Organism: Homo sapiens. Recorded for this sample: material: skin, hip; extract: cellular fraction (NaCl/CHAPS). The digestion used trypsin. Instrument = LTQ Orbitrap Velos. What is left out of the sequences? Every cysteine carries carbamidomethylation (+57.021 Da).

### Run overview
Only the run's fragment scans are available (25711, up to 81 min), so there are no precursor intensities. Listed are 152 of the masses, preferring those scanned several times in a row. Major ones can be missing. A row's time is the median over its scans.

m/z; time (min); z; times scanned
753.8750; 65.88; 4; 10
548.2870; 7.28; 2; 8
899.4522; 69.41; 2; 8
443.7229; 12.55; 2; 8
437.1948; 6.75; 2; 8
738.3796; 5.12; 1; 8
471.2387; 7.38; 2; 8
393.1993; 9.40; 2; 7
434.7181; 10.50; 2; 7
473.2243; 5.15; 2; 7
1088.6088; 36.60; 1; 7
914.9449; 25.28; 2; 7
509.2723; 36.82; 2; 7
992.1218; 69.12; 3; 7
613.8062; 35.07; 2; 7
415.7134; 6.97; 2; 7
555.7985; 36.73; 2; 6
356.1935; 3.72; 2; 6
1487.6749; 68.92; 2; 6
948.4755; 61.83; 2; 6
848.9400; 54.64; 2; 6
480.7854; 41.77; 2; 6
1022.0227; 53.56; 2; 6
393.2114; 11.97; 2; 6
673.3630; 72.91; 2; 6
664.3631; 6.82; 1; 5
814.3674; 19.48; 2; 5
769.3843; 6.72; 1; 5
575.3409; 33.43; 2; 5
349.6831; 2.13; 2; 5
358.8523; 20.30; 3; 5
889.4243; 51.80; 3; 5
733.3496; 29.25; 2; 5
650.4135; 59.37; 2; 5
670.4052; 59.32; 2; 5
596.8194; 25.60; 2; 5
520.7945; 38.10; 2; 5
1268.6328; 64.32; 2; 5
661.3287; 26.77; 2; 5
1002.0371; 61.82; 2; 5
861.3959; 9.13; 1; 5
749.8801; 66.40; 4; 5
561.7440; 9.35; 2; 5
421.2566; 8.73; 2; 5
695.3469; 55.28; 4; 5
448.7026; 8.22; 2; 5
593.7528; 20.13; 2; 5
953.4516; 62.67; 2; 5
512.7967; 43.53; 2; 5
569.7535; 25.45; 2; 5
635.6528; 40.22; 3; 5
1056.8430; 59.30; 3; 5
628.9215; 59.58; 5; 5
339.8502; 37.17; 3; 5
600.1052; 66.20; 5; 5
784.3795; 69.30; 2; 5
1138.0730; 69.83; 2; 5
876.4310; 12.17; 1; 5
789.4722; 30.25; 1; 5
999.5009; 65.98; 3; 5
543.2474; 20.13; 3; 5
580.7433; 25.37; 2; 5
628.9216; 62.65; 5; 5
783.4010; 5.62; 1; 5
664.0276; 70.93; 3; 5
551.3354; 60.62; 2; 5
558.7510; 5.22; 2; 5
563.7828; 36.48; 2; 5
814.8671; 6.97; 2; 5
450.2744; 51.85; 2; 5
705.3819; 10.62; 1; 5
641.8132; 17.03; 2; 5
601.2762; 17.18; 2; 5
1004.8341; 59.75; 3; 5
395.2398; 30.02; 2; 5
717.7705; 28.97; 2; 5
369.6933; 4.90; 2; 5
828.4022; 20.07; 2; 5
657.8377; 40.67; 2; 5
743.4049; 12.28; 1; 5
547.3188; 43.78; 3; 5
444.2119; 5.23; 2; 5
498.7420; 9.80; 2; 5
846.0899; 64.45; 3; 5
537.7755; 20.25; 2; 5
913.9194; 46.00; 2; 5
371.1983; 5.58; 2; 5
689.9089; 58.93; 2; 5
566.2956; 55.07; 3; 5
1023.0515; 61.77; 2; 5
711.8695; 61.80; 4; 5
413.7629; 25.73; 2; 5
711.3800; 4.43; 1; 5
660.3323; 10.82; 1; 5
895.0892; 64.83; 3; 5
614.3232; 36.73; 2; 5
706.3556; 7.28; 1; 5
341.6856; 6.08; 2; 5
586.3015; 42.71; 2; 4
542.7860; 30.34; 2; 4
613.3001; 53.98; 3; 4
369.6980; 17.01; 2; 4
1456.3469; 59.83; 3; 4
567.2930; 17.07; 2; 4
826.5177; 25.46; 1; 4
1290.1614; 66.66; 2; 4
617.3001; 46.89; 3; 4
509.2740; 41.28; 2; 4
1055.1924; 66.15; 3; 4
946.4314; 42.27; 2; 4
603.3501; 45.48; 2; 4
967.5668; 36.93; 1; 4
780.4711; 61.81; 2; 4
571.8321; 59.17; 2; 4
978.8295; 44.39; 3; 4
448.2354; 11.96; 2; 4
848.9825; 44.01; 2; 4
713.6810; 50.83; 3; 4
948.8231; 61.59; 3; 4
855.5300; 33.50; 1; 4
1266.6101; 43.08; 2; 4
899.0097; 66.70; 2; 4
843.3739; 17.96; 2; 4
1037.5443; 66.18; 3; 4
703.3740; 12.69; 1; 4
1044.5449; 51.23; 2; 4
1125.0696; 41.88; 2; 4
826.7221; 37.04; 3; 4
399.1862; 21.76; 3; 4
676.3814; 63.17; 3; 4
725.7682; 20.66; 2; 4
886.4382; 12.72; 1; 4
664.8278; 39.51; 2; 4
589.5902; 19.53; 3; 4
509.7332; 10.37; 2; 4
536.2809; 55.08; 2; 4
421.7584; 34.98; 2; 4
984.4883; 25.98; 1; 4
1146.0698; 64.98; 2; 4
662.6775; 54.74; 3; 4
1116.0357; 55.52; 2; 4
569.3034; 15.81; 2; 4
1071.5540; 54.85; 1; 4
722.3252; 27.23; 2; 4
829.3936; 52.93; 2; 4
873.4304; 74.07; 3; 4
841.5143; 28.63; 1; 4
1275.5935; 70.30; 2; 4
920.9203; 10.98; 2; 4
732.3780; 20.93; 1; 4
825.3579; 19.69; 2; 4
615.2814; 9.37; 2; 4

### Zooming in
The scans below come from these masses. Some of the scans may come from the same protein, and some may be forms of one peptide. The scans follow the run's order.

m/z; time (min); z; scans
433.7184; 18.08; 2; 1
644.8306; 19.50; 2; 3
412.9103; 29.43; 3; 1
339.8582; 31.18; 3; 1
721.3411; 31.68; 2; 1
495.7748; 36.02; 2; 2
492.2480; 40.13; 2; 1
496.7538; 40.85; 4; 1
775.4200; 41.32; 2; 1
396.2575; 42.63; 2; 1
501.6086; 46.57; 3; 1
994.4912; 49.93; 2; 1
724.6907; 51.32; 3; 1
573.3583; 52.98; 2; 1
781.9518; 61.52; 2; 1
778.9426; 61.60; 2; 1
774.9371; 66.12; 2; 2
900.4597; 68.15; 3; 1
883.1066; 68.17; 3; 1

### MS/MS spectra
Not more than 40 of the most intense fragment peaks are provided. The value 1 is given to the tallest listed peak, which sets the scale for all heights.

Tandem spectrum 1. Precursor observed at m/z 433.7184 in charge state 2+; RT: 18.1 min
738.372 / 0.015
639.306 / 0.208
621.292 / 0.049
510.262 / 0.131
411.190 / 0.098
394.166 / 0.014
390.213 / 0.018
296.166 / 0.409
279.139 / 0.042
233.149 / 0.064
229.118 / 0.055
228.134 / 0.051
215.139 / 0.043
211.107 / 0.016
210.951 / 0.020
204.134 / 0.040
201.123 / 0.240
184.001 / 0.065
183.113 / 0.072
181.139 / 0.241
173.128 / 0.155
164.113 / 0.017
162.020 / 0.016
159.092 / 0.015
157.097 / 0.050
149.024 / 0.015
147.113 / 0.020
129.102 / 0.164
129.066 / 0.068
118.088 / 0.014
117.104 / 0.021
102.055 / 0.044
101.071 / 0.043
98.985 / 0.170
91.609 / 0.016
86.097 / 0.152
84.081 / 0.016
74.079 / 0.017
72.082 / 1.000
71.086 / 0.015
Matched peaks: y1 +R(+6.02) at 181.139; y4 +EAE at 510.262; y5 +E at 639.306; y6 +V at 738.372; b2 +QV at 228.134; y1-NH3 at 164.113; y5-H2O at 621.292; b2-NH3 at 211.107; a1 at 101.071; int VE-CO at 201.123; int VE at 229.118; imm. V at 72.082; imm. E at 102.055
Peptide candidates:
* QVEEAER(+6.02) - very high, 99%
Protein: Plectin (PLEC, Q15149)

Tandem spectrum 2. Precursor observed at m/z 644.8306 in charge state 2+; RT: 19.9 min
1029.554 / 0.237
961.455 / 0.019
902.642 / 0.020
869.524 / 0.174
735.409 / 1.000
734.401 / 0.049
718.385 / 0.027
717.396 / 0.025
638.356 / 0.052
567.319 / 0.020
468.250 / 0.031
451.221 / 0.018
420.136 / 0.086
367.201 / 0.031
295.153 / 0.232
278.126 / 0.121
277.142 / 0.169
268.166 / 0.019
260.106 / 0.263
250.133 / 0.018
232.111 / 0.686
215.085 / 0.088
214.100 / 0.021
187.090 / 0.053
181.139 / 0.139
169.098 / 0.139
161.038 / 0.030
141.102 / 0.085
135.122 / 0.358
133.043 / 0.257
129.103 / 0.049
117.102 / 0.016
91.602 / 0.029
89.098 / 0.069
Matched peaks: y1 +R(+6.02) at 181.139; y3 +GE at 367.201; y4 +T at 468.250; y5 +V at 567.319; y6 +A at 638.356; y7 +P at 735.409; y8 +K(+6.02) at 869.524; y9 +C at 1029.554; b2 +CV at 260.106; b3 +C at 420.136; y4-NH3 at 451.221; y7-H2O at 717.396; y7-NH3 at 718.385; a1 at 133.043; a2 at 232.111; int PA-CO at 141.102; int PA at 169.098; int PAV at 268.166; int CK(+6.02) at 295.153
Peptide candidates:
* CVCK(+6.02)PAVTGER(+6.02) - very high, 99%
Protein: Laminin subunit gamma-2 (LAMC2, Q13753)

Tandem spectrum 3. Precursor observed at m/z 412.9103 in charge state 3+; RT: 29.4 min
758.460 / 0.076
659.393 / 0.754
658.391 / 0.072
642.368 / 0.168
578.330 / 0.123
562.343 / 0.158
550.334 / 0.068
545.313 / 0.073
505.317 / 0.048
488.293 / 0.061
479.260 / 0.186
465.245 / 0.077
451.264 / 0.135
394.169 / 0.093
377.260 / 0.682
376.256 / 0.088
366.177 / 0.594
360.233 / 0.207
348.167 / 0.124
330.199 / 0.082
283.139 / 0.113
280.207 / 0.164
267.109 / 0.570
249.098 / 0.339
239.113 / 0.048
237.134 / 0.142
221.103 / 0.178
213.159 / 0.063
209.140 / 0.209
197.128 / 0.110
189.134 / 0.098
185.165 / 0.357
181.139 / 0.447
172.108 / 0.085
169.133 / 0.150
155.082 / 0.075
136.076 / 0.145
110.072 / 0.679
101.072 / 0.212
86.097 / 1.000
Matched peaks: y1 +R(+6.02) at 181.139; y2 +V at 280.207; y3 +P at 377.260; y3^2 at 189.134; y4 +Q at 505.317; y5 +G at 562.343; y6 +P at 659.393; y6^2 at 330.199; y7 +V at 758.460; b2 +LV at 213.159; b4 +EH at 479.260; b5 +V at 578.330; y3-NH3 at 360.233; y4-NH3 at 488.293; y5-NH3 at 545.313; y6-NH3 at 642.368; a2 at 185.165; a4 at 451.264; a5 at 550.334; int PG at 155.082; int VP-CO at 169.133; int VP at 197.128; int HV-CO at 209.140; int HV at 237.134; int EH-CO at 239.113; int EH-H2O at 249.098; int EH at 267.109; int PGQ at 283.139; int VEH-H2O at 348.167; int VEH at 366.177; int VEHV at 465.245; imm. L/I at 86.097; imm. Q at 101.072; imm. H at 110.072
Peptide candidates:
* LVEHVPGQPVR(+6.02) - very high, 99%
Protein: Laminin subunit alpha-2 (LAMA2, P24043)

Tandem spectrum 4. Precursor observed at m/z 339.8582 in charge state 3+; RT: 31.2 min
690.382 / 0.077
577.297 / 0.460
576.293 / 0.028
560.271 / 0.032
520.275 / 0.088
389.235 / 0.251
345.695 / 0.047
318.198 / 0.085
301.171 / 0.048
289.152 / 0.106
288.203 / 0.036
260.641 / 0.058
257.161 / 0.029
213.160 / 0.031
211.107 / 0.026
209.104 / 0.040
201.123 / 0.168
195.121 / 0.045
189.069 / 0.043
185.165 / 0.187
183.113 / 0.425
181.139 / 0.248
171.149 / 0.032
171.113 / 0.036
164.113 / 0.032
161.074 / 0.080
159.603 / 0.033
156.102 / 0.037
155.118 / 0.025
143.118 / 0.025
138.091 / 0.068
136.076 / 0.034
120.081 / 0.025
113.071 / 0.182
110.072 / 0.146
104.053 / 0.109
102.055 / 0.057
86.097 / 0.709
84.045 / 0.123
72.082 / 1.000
Matched peaks: nothing assigned
Peptide candidates: no peptide assigned

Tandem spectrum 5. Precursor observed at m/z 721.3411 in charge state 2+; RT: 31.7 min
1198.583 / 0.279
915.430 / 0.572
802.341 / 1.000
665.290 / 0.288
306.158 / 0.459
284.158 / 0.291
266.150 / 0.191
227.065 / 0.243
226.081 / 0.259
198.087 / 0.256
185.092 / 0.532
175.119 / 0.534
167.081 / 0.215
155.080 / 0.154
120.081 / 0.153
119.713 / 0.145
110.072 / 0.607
Matched peaks: y1 +R at 175.119; y2 +M at 306.158; y5 +TEE at 665.290; y6 +H at 802.341; y7 +L at 915.430; y10 +PSV at 1198.583; b2-H2O at 226.081; b2-NH3 at 227.065; int PS-H2O at 167.081; int PS at 185.092; int PSV-H2O at 266.150; int PSV at 284.158; imm. H at 110.072
Peptide candidates:
* QDPSVLHTEEMR - very high, 99%
Protein: Hsc70-interacting protein (ST13, P50502) (or a close relative)

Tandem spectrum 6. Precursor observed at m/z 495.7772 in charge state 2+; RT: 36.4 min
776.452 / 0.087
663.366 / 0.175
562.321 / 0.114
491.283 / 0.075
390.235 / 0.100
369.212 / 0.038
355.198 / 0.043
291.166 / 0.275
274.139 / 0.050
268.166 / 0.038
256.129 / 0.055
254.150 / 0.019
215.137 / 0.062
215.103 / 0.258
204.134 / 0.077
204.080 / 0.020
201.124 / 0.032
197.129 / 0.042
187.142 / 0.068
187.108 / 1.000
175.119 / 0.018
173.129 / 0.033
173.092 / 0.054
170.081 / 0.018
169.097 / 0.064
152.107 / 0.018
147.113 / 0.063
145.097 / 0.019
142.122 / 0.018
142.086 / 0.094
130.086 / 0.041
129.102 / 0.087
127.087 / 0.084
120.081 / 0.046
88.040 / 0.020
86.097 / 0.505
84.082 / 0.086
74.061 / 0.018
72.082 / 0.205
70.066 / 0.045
Matched peaks: y1 +K at 147.113; y2 +G at 204.134; y3 +S at 291.166; y4 +V at 390.235; y5 +T at 491.283; y6 +A at 562.321; y7 +T at 663.366; y8 +L at 776.452; b2 +DV at 215.103; y1-H2O at 129.102; y1-NH3 at 130.086; y3-NH3 at 274.139; a1 at 88.040; a2 at 187.108; int TA-CO at 145.097; int TA at 173.092; int TV-CO at 173.129; int LT-CO at 187.142; int LT-H2O at 197.129; int TV at 201.124; int LT at 215.137; imm. V at 72.082; imm. T at 74.061; imm. K-NH3 at 84.082; imm. L/I at 86.097
Peptide candidates:
* DVLTATVSGK - very high, 99%
Protein: Inter-alpha-trypsin inhibitor heavy chain H4 (ITIH4, Q14624)

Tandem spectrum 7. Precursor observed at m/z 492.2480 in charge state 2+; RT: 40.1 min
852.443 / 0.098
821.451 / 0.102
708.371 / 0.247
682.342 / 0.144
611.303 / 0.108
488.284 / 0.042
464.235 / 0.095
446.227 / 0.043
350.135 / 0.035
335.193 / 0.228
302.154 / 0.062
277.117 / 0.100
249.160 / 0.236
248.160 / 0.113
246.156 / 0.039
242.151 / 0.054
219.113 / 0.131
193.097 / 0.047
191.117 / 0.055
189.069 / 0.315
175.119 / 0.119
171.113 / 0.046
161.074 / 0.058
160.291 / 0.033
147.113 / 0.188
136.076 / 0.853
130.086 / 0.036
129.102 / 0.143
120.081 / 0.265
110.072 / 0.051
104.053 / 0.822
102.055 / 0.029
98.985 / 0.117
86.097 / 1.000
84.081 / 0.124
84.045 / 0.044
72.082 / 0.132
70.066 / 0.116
Matched peaks: y1 +K at 147.113; y2 +T at 248.160; y3 +S at 335.193; y4 +E at 464.235; y5 +F at 611.303; y6 +A at 682.342; y8 +GL at 852.443; b2 +MG at 189.069; b3 +L at 302.154; y1-H2O at 129.102; y1-NH3 at 130.086; y4-H2O at 446.227; a2 at 161.074; int GL at 171.113; int AF-CO at 191.117; int AF at 219.113; int GLA at 242.151; int FE at 277.117; imm. E-H2O at 84.045; imm. K-NH3 at 84.081; imm. L/I at 86.097; imm. E at 102.055; imm. M at 104.053; imm. F at 120.081
Peptide candidates:
* MGLAFESTK - very high, 99%
Protein: Apolipoprotein B-100 (APOB, P04114)

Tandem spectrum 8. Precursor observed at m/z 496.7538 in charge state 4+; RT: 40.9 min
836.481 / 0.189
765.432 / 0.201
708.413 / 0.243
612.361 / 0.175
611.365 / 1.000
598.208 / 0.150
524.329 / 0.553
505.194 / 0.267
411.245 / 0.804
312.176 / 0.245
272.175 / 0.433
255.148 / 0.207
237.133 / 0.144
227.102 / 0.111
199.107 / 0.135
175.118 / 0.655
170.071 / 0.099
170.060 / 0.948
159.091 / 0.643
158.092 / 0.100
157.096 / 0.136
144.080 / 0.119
Matched peaks: y1 +R at 175.118; y2 +H at 312.176; y3 +V at 411.245; y4 +I at 524.329; y5 +S at 611.365; y6 +P at 708.413; y7 +G at 765.432; y8 +A at 836.481; b5 at 612.361; y1-NH3 at 158.092; a2 at 272.175; int PE-CO at 199.107; int PE at 227.102; int VH at 237.133; int PEYD at 505.194; imm. W at 159.091
Peptide candidates:
* WISKPEYDEAGPSIVHR - very high, 99%
Protein: Actin, gamma-enteric smooth muscle (ACTG2, P63267)

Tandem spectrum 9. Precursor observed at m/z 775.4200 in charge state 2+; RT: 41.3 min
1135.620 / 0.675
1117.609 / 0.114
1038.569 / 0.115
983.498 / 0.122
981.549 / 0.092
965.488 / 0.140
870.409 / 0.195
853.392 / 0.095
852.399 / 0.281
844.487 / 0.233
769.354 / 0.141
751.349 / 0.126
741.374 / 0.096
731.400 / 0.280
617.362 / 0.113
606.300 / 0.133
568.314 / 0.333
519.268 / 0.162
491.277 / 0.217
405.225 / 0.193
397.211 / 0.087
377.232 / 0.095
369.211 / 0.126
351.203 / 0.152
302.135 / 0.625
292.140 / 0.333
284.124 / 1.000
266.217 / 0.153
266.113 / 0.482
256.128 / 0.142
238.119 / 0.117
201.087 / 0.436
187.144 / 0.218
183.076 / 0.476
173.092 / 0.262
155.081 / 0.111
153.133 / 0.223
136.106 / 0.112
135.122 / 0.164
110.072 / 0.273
Matched peaks: y1 +K(+6.02) at 153.133; y2 +I at 266.217; y5 +SYT at 617.362; y6 +N at 731.400; y7 +L at 844.487; y8 +H at 981.549; y8^2 at 491.277; y9 +G at 1038.569; y10 +P at 1135.620; y10^2 at 568.314; b2 +EA at 201.087; b3 +T at 302.135; y1-H2O at 135.122; y1-NH3 at 136.106; y10-H2O at 1117.609; b2-H2O at 183.076; b3-H2O at 284.124; b4-H2O at 397.211; a2 at 173.092; int PG at 155.081; int PGH at 292.140; int TIPG at 369.211; int IPGH at 405.225; int PGHLN at 519.268; int PGHLNS at 606.300; imm. H at 110.072
Peptide candidates:
* EATIPGHLNSYTIK(+6.02) - very high, 99%
Protein: Fibronectin (FN1, P02751)

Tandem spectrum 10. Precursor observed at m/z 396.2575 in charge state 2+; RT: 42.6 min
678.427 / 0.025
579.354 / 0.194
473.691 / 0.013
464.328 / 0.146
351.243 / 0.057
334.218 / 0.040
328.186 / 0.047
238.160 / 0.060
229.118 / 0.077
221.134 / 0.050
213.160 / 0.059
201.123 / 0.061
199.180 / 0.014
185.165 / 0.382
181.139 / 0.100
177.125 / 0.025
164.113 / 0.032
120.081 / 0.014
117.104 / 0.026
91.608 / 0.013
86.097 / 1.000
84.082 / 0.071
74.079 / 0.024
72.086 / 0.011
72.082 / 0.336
Matched peaks: y1 +R(+6.02) at 181.139; y3 +GL at 351.243; y5 +ID at 579.354; y6 +V at 678.427; b2 +LV at 213.160; y1-NH3 at 164.113; y3-NH3 at 334.218; a2 at 185.165; int ID-CO at 201.123; int ID at 229.118; int VID at 328.186; imm. V at 72.082; imm. L/I at 86.097
Peptide candidates:
* LVIDGLR(+6.02) - moderate, 75%
* LVDIGLR(+6.02) - very low, 20%
The peaks leave doubt about the order of one residue pair.
Protein: Laminin subunit alpha-4 (LAMA4, Q16363) (or a close relative), if the peptide is right

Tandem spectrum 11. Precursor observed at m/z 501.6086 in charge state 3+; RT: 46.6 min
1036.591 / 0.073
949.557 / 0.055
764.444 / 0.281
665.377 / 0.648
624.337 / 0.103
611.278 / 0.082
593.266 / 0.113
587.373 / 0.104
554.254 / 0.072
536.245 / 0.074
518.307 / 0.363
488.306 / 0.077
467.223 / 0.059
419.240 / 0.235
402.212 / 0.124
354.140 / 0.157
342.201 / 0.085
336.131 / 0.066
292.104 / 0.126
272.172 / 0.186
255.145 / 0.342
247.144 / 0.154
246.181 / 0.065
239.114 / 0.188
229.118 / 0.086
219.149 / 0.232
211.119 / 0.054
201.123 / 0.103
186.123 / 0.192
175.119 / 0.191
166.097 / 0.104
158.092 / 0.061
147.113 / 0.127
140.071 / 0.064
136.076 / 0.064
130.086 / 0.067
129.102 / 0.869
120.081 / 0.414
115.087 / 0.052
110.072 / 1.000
Matched peaks: y1 +R at 175.119; y2 +P at 272.172; y3 +F at 419.240; y4 +V at 518.307; y5 +F at 665.377; y6 +V at 764.444; y8 +GK at 949.557; y9 +S at 1036.591; b2 +HT at 239.114; b3 +D at 354.140; b4 +L at 467.223; b5 +S at 554.254; b6 +G at 611.278; y1-NH3 at 158.092; y2-NH3 at 255.145; y3-NH3 at 402.212; y11-NH3^2 at 624.337; b3-H2O at 336.131; b5-H2O at 536.245; b6-H2O at 593.266; a2 at 211.119; int GK at 186.123; int LS at 201.123; int VF-CO at 219.149; int DL at 229.118; int VF at 247.144; imm. H at 110.072; imm. F at 120.081
Peptide candidates:
* HTDLSGKVFVFPR - very high, 99%
Protein: Serum amyloid P-component (APCS, P02743)

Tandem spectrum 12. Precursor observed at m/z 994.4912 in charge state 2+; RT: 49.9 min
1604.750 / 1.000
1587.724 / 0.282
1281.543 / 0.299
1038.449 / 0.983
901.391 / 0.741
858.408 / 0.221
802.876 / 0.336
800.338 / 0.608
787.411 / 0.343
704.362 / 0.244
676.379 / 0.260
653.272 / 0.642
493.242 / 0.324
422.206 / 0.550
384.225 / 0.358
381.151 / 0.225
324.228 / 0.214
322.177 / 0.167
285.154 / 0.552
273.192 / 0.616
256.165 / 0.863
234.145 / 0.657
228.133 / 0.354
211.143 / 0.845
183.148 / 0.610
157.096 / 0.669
Matched peaks: y2 +SK at 234.145; y4 +GM at 422.206; y5 +A at 493.242; y6 +C at 653.272; y7 +F at 800.338; y8 +T at 901.391; y9 +H at 1038.449; y11 +NE at 1281.543; y14 +PIL at 1604.750; y14^2 at 802.876; b2 +VG at 157.096; b3 +V at 256.165; b4 +Q at 384.225; y14-NH3 at 1587.724; int PI-CO at 183.148; int PI at 211.143; int VQ at 228.133; int GVQ at 285.154; int PIL at 324.228; int NEH at 381.151
Peptide candidates:
* VGVQPILNEHTFCAGMSK - very high, 99%
Protein: Haptoglobin (HP, P00738)

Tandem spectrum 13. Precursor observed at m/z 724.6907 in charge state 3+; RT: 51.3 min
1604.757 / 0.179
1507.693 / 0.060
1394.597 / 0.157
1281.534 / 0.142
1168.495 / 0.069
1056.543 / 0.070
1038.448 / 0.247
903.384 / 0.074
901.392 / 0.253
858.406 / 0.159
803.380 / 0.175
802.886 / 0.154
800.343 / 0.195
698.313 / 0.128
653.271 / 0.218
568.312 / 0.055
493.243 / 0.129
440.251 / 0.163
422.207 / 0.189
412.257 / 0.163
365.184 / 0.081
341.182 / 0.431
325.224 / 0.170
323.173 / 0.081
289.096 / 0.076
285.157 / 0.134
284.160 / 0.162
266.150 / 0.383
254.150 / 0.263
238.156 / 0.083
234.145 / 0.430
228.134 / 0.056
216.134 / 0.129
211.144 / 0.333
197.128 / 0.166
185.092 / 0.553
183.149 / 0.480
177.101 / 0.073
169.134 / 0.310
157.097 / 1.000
Against scan 12, this peptide measures about 184.08 Da heavier. The peaks in common include scan 12's y5, y6, y7, y8, y9, y11, y14 and y14^2. Shifted by that mass: that scan's b2 to 341.182 (b4 here), b3 to 440.251 (b5 here), b4 to 568.312 (b6 here).
Matched peaks: y2 +SK at 234.145; y3 +M at 365.184; y4 +G at 422.207; y5 +A at 493.243; y6 +C at 653.271; y7 +F at 800.343; y8 +T at 901.392; y9 +H at 1038.448; y11 +NE at 1281.534; y13 +IL at 1507.693; y14 +P at 1604.757; y14^2 at 802.886; b2 +SP at 185.092; b3 +V at 284.160; b4 +G at 341.182; b5 +V at 440.251; b6 +Q at 568.312; y2-H2O at 216.134; y15-NH3^2 at 858.406; b3-H2O at 266.150; b4-H2O at 323.173; a2 at 157.097; a5 at 412.257; int PV-CO at 169.134; int PI-CO at 183.149; int PV at 197.128; int PI at 211.144; int VQ at 228.134; int PVG at 254.150; int GVQ at 285.157; int CAG at 289.096
Peptide candidates:
* SPVGVQPILNEHTFCAGMSK - very high, 99%
Protein: Haptoglobin (HP, P00738)

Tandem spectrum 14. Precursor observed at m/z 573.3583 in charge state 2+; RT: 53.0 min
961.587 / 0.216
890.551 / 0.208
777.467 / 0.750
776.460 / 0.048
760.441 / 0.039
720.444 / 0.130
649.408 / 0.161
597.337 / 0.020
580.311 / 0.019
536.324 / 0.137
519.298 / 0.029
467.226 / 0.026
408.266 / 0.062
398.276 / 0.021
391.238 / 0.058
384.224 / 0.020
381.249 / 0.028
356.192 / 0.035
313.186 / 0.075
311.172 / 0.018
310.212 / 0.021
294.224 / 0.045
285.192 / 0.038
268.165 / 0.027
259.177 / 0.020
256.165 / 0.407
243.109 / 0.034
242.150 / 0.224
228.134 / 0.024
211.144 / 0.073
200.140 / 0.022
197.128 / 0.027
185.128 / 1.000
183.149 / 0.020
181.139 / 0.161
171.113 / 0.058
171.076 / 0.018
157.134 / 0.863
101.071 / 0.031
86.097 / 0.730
Matched peaks: y1 +R(+6.02) at 181.139; y2 +I at 294.224; y3 +N at 408.266; y4 +Q at 536.324; y5 +L at 649.408; y6 +A at 720.444; y7 +G at 777.467; y8 +L at 890.551; y9 +A at 961.587; b2 +AL at 185.128; b3 +A at 256.165; y3-NH3 at 391.238; y4-NH3 at 519.298; y7-NH3 at 760.441; a2 at 157.134; int LG at 171.113; int NI-CO at 200.140; int NI at 228.134; int LQ at 242.150; int QN at 243.109; int ALQ at 313.186; int LQN at 356.192; imm. L/I at 86.097; imm. Q at 101.071
Peptide candidates:
* ALALGALQNIR(+6.02) - very high, 99%
Protein: Collagen alpha-1(XII) chain (COL12A1, Q99715)

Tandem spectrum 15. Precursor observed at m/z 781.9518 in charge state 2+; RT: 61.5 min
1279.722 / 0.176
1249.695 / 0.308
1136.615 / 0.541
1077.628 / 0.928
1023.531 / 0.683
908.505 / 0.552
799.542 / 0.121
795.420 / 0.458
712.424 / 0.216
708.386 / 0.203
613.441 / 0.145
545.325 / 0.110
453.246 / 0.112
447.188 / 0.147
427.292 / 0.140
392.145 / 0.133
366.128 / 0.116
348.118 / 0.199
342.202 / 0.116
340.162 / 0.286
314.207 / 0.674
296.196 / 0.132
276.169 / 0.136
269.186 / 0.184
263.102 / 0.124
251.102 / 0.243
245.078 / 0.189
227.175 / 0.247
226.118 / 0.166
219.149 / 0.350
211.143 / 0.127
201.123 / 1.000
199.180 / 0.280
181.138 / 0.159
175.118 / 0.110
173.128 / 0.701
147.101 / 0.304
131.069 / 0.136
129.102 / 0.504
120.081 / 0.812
Matched peaks: y1 +R(+6.02) at 181.138; y4 +NHL at 545.325; y5 +Y at 708.386; y6 +S at 795.420; y7 +L at 908.505; y8 +D at 1023.531; y9 +L at 1136.615; y10 +L at 1249.695; b2 +SL at 201.123; b3 +I at 314.207; b4 +L at 427.292; b3-H2O at 296.196; a2 at 173.128; int LI-CO at 199.180; int LI at 227.175; int SY at 251.102; int LLD at 342.202
Peptide candidates:
* SLILLDLSYNHLR(+6.02) - very high, 99%
Protein: Fibromodulin (FMOD, Q06828)

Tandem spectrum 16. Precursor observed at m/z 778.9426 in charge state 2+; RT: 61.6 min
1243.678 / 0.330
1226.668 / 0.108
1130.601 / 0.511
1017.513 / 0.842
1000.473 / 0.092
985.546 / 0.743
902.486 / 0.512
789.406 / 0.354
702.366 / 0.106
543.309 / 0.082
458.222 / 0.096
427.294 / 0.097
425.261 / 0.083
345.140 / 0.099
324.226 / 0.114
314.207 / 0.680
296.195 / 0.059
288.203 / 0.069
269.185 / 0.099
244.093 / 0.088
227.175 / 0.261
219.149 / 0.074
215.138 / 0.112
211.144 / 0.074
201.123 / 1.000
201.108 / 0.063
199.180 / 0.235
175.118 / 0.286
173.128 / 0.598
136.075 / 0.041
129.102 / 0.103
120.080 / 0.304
Relative to scan 15, this peptide measures about 6.02 Da lighter. Recurring here: scan 15's b2, b3 and b4. Shifted by that mass: that scan's y1 to 175.118, y5 to 702.366, y6 to 789.406, y7 to 902.486, y8 to 1017.513.
Matched peaks: y1 +R at 175.118; y2 +L at 288.203; y3 +H at 425.261; y5 +YN at 702.366; y6 +S at 789.406; y7 +L at 902.486; y8 +D at 1017.513; y9 +L at 1130.601; y10 +L at 1243.678; b2 +SL at 201.123; b3 +I at 314.207; b4 +L at 427.294; y8-NH3 at 1000.473; y10-NH3 at 1226.668; b3-H2O at 296.195; a2 at 173.128; int LI-CO at 199.180; int LI at 227.175; imm. Y at 136.075
Peptide candidates:
* SLILLDLSYNHLR - very high, 99%
Protein: Fibromodulin (FMOD, Q06828)

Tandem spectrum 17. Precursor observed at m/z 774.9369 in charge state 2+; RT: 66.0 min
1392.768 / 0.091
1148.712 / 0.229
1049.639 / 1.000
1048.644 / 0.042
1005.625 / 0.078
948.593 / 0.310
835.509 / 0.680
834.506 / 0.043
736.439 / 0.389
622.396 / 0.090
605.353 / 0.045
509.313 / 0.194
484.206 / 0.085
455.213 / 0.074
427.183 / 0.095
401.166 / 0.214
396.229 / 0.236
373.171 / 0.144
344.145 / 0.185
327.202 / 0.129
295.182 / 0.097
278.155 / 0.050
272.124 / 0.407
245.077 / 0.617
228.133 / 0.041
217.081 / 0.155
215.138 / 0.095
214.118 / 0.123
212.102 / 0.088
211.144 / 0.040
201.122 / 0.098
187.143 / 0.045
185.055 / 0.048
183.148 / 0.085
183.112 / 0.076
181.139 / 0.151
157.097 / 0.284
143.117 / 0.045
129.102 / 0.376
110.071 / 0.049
Matched peaks: y1 +R(+6.02) at 181.139; y2 +N at 295.182; y3 +T at 396.229; y4 +L at 509.313; y5 +I at 622.396; y6 +N at 736.439; y7 +V at 835.509; y8 +I at 948.593; y9 +T at 1049.639; y10 +V at 1148.712; y12 +DE at 1392.768; b2 +GV at 157.097; b3 +D at 272.124; b4 +E at 401.166; y2-NH3 at 278.155; a2 at 129.102; a4 at 373.171; int VT-H2O at 183.112; int TI-CO at 187.143; int VT at 201.122; int VN at 214.118; int TI at 215.138; int DE-CO at 217.081; int NI at 228.133; int DE at 245.077; int IVN at 327.202; int VDE at 344.145
Peptide candidates:
* GVDEVTIVNILTNR(+6.02) - very high, 99%
Protein: Annexin A2 (ANXA2, P07355)

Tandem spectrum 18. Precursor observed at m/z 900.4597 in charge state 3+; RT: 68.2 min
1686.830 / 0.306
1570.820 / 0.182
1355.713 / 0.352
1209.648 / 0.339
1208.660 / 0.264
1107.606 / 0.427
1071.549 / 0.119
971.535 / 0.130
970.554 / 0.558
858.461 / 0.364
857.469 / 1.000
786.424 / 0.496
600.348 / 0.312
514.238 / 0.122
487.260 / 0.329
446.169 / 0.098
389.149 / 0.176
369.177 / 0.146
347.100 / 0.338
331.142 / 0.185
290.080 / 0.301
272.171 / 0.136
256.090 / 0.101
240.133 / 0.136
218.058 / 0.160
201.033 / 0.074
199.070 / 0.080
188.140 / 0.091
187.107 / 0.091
Matched peaks: y2 +PR at 272.171; y4 +NT at 487.260; y5 +I at 600.348; y6 +W at 786.424; y7 +A at 857.469; y8 +L at 970.554; y9 +H at 1107.606; y10 +T at 1208.660; y11 +F at 1355.713; y13 +SQ at 1570.820; b3 +LGC at 331.142; int VS at 187.107; int GC at 218.058; int CE at 290.080; int GCE at 347.100; int CEV at 389.149; int GCEV at 446.169; int QFTH at 514.238
Peptide candidates:
* LGCEVLGVSVDSQFTHLAWINTPR - high, 90%
Protein: Peroxiredoxin-2 (PRDX2, P32119)

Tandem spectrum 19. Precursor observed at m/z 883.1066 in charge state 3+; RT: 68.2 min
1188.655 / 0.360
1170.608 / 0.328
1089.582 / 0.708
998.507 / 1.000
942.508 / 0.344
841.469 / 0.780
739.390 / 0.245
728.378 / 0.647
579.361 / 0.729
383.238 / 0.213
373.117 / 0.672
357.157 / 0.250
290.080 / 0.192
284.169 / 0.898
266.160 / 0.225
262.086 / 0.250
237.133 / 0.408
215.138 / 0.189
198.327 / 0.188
Matched peaks: y2 +HK at 284.169; y3 +V at 383.238; y5 +PV at 579.361; y6 +C at 739.390; y9 +SAT at 998.507; y11 +TA at 1170.608; b6 at 728.378; b7 +I at 841.469; b8 +T at 942.508; b9 +F at 1089.582; b10 +V at 1188.655; y2-H2O at 266.160; int IT at 215.138; int VH at 237.133; int TC at 262.086; int CE at 290.080; int CPV at 357.157
Peptide candidates:
* KIEDELITFVCETASATCPVVHK - very high, 99%
Protein: Collagen alpha-1(XIV) chain (COL14A1, Q05707)

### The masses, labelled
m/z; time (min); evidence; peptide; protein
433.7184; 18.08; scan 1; QVEEAER(+6.02); PLEC
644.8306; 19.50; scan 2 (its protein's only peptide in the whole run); CVCK(+6.02)PAVTGER(+6.02); LAMC2 (rests on one peptide)
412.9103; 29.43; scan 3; LVEHVPGQPVR(+6.02); LAMA2
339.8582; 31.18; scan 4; no label; -
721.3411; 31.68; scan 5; QDPSVLHTEEMR; ST13 (or a close relative)
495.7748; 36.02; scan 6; DVLTATVSGK; ITIH4
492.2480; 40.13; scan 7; MGLAFESTK; APOB
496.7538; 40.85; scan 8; WISKPEYDEAGPSIVHR; ACTG2
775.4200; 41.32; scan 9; EATIPGHLNSYTIK(+6.02); FN1
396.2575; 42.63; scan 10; LVIDGLR(+6.02) (uncertain); LAMA4 (or a close relative), if the peptide is right
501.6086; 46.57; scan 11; HTDLSGKVFVFPR; APCS
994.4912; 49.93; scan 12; VGVQPILNEHTFCAGMSK; HP
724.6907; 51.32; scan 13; SPVGVQPILNEHTFCAGMSK; HP
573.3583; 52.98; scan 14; ALALGALQNIR(+6.02); COL12A1
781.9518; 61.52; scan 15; SLILLDLSYNHLR(+6.02); FMOD
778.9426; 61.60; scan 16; SLILLDLSYNHLR; FMOD
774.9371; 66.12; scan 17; GVDEVTIVNILTNR(+6.02); ANXA2
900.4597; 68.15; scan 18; LGCEVLGVSVDSQFTHLAWINTPR; PRDX2
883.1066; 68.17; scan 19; KIEDELITFVCETASATCPVVHK; COL14A1

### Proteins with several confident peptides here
- Scans 12 and 13: 2 peptides of Haptoglobin (HP, P00738). These scans cover residues 326-345 of its 406 residues.